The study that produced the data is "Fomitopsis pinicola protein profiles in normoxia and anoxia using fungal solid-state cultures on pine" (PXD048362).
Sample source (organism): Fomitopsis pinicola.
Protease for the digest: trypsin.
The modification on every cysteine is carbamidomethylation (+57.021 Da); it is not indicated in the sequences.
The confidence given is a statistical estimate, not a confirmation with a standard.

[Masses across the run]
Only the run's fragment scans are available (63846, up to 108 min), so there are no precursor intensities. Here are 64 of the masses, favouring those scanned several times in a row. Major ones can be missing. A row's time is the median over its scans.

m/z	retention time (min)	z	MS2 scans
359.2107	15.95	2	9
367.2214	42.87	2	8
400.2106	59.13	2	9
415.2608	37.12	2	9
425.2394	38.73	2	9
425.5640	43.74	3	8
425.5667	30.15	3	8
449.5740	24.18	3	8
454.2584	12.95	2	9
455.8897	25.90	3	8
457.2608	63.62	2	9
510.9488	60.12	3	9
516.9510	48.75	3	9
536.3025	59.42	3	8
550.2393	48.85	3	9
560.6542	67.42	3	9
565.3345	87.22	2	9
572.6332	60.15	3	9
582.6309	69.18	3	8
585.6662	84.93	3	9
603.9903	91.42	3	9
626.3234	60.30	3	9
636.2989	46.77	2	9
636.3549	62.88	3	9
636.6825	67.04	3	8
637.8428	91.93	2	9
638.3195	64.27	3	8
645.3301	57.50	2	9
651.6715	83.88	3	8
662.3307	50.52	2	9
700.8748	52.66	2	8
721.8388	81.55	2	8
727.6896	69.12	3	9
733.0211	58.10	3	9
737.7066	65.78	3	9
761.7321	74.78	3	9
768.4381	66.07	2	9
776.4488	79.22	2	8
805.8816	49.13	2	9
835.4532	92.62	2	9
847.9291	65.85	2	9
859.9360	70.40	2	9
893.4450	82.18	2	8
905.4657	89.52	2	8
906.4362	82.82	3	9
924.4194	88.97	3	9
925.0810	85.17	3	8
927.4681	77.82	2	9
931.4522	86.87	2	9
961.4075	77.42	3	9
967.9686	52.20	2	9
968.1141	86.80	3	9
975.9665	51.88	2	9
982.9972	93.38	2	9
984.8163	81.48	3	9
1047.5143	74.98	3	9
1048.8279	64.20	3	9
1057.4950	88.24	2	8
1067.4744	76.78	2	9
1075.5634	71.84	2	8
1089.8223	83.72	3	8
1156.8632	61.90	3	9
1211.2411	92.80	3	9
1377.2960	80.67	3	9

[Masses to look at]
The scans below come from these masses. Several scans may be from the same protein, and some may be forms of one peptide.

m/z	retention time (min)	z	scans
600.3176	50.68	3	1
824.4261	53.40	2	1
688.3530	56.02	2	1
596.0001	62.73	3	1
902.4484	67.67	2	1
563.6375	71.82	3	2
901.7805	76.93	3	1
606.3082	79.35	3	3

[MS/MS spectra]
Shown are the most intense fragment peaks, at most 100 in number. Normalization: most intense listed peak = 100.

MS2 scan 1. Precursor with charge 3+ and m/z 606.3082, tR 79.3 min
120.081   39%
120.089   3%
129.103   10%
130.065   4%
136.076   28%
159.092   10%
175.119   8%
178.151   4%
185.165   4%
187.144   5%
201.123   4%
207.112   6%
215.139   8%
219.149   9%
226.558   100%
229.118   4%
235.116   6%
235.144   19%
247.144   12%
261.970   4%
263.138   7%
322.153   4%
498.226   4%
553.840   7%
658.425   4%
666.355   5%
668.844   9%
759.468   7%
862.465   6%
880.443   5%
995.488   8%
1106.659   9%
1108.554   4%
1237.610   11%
Ions assigned: 120.081 is F immonium, 136.076 is Y immonium, 1237.610 is y(10), 668.844 is y(11)++, 995.488 is y(8), 175.119 is y(1), 207.112 is a(2), 880.443 is y(7), 666.355 is y(5), 1108.554 is y(9)
Possible sequences:
  FSVFVELDDVKEAYR (near certain, 98%)
From: DNA replication licensing factor MCM4 (FOMPIDRAFT_141428, S8F3R6, Fomitopsis schrenkii)

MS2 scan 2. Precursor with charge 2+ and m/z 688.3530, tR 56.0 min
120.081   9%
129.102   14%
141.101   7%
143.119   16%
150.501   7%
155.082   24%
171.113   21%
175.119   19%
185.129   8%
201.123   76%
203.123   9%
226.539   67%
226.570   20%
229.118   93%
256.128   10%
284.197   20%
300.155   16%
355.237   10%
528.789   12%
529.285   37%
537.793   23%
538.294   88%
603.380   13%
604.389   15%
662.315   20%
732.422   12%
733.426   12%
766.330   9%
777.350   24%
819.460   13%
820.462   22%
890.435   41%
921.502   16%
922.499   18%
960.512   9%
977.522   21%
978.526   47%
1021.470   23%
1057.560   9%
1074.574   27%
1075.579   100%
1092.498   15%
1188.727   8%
Ions assigned: 890.435 is y(9), 777.350 is y(8), 1021.470 is y(10), 171.113 is b(2), 662.315 is y(7), 284.197 is b(3), 175.119 is y(1), 143.119 is a(2), 1092.498 is y(11), 355.237 is b(4)
Possible sequences:
  AVLAMLDGNAGSTR (near certain, 99%)
From: DNA replication licensing factor MCM4 (FOMPIDRAFT_141428, S8F3R6, Fomitopsis schrenkii)
Likely interfering peptide: DLAPGTSETITLR/2 at m/z 687.37, with 229.118 is b(2), 300.155 is b(3), 603.380 is y(5), 732.422 is y(6), 819.460 is y(7), 977.522 is y(9), 1074.574 is y(10)

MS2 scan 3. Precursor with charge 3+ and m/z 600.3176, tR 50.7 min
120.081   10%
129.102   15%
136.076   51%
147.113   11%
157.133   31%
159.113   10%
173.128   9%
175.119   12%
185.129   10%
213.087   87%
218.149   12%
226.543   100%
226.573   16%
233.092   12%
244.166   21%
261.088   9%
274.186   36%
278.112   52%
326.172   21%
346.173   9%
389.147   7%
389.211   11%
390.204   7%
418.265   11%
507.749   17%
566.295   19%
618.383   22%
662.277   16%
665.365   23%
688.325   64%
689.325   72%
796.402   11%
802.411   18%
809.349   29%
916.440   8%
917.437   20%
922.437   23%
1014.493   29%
Ions assigned: 665.365 is b(6), 618.383 is y(6), 566.295 is b(5), 129.102 is y(1)-H2O, 218.149 is y(2), 147.113 is y(1), 796.402 is b(7), 418.265 is y(4), 159.113 is a(2)
Possible sequences:
  SVLHEVMEQQTVSIAK (very likely, 90%)
From: DNA replication licensing factor MCM4 (FOMPIDRAFT_141428, S8F3R6, Fomitopsis schrenkii)

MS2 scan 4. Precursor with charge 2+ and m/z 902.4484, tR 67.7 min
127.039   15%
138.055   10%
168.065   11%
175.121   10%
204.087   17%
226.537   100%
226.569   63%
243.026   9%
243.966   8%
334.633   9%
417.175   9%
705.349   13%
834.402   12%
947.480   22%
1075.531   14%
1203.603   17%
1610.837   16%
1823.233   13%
Ions assigned: 947.480 is y(8), 1203.603 is y(10), 1075.531 is y(9), 705.349 is y(6), 834.402 is y(7), 175.121 is y(1), 417.175 is b(3)
Possible sequences:
  WTEALQQLEEQSSVR (near certain, 99%)
From: DNA replication licensing factor MCM4 (FOMPIDRAFT_141428, S8F3R6, Fomitopsis schrenkii)

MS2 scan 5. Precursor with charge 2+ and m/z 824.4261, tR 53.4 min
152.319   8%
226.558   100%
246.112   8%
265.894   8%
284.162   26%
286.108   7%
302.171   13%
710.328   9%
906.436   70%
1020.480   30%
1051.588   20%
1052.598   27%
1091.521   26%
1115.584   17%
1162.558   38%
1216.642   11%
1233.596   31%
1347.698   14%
Ions assigned: 906.436 is y(8), 1162.558 is y(11), 1233.596 is y(12), 1020.480 is y(9), 1091.521 is y(10), 284.162 is b(3)-H2O, 302.171 is b(3), 710.328 is y(6)
Possible sequences:
  TSILAAANPVGSNYNR (very likely, 90%)
From: DNA replication licensing factor MCM4 (FOMPIDRAFT_141428, S8F3R6, Fomitopsis schrenkii)

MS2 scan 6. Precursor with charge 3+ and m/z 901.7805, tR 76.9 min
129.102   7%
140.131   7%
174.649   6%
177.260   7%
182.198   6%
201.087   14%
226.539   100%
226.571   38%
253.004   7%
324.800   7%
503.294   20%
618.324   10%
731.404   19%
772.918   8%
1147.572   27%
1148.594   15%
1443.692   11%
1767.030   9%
Ions assigned: 1147.572 is y(11), 503.294 is y(5), 731.404 is y(7), 201.087 is b(2), 1443.692 is b(14), 618.324 is y(6)
Possible sequences:
  EALNTSARDPTTGEIDMGLLDTGIGR (toss-up, 45%)
  EAINTSARDPTTGEIDMGLLDTGIGR (long shot, 15%)
  something else (toss-up, 40%)
From: DNA replication licensing factor MCM4 (FOMPIDRAFT_141428, S8F3R6, Fomitopsis schrenkii), if the peptide is right

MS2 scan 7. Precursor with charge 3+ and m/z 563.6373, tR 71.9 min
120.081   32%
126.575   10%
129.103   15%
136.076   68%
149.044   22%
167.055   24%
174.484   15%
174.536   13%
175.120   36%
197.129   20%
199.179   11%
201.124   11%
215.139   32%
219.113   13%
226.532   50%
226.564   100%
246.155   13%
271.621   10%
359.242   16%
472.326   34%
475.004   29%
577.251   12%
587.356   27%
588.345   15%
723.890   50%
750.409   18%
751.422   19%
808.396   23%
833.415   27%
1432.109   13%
Ions assigned: 136.076 is Y immonium, 723.890 is y(12)++, 175.120 is y(1), 472.326 is y(4), 215.139 is a(2), 587.356 is y(5), 808.396 is b(7)-H2O, 750.409 is y(6), 359.242 is y(3), 246.155 is y(2), 201.124 is internal-LS
Possible sequences:
  ELSQRPDIYDLLAR (near certain, 99%)
From: DNA replication licensing factor MCM4 (FOMPIDRAFT_141428, S8F3R6, Fomitopsis schrenkii)

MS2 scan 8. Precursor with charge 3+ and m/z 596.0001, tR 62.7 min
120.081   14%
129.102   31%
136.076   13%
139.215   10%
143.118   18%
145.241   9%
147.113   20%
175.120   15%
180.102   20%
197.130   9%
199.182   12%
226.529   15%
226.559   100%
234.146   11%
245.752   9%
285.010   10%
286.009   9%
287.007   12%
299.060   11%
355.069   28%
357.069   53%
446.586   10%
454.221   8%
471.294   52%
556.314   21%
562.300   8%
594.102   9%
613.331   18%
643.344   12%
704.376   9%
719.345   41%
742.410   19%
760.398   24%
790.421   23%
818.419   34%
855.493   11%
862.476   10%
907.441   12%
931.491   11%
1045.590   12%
Ions assigned: 471.294 is y(5), 719.345 is b(6), 818.419 is b(7), 129.102 is y(1)-H2O, 790.421 is a(7), 147.113 is y(1), 742.410 is y(8), 136.076 is Y immonium, 643.344 is y(7), 855.493 is y(9), 931.491 is b(8)
Possible sequences:
  YRGDINVLLVGDPGVAK (very likely, 90%)
From: DNA replication licensing factor MCM4 (FOMPIDRAFT_141428, S8F3R6, Fomitopsis schrenkii)

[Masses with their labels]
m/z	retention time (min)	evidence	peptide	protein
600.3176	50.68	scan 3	SVLHEVMEQQTVSIAK	DNA replication licensing factor MCM4 (S8F3R6)
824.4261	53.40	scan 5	TSILAAANPVGSNYNR	DNA replication licensing factor MCM4 (S8F3R6)
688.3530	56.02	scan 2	AVLAMLDGNAGSTR	DNA replication licensing factor MCM4 (S8F3R6)
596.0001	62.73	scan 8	YRGDINVLLVGDPGVAK	DNA replication licensing factor MCM4 (S8F3R6)
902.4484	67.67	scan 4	WTEALQQLEEQSSVR	DNA replication licensing factor MCM4 (S8F3R6)
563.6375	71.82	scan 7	ELSQRPDIYDLLAR	DNA replication licensing factor MCM4 (S8F3R6)
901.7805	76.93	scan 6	EALNTSARDPTTGEIDMGLLDTGIGR (only a guess)	DNA replication licensing factor MCM4 (S8F3R6), if the peptide is right
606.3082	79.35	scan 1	FSVFVELDDVKEAYR	DNA replication licensing factor MCM4 (S8F3R6)

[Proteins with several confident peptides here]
- Scans 1, 2, 3, 4, 5, 7 and 8: 7 peptides of DNA replication licensing factor MCM4 (FOMPIDRAFT_141428, S8F3R6, Fomitopsis schrenkii). These scans cover residues 497-510, 549-565, 634-649, 660-675, 803-817, 858-871 and 875-889 of its 925 residues. Scan 6 may belong here too.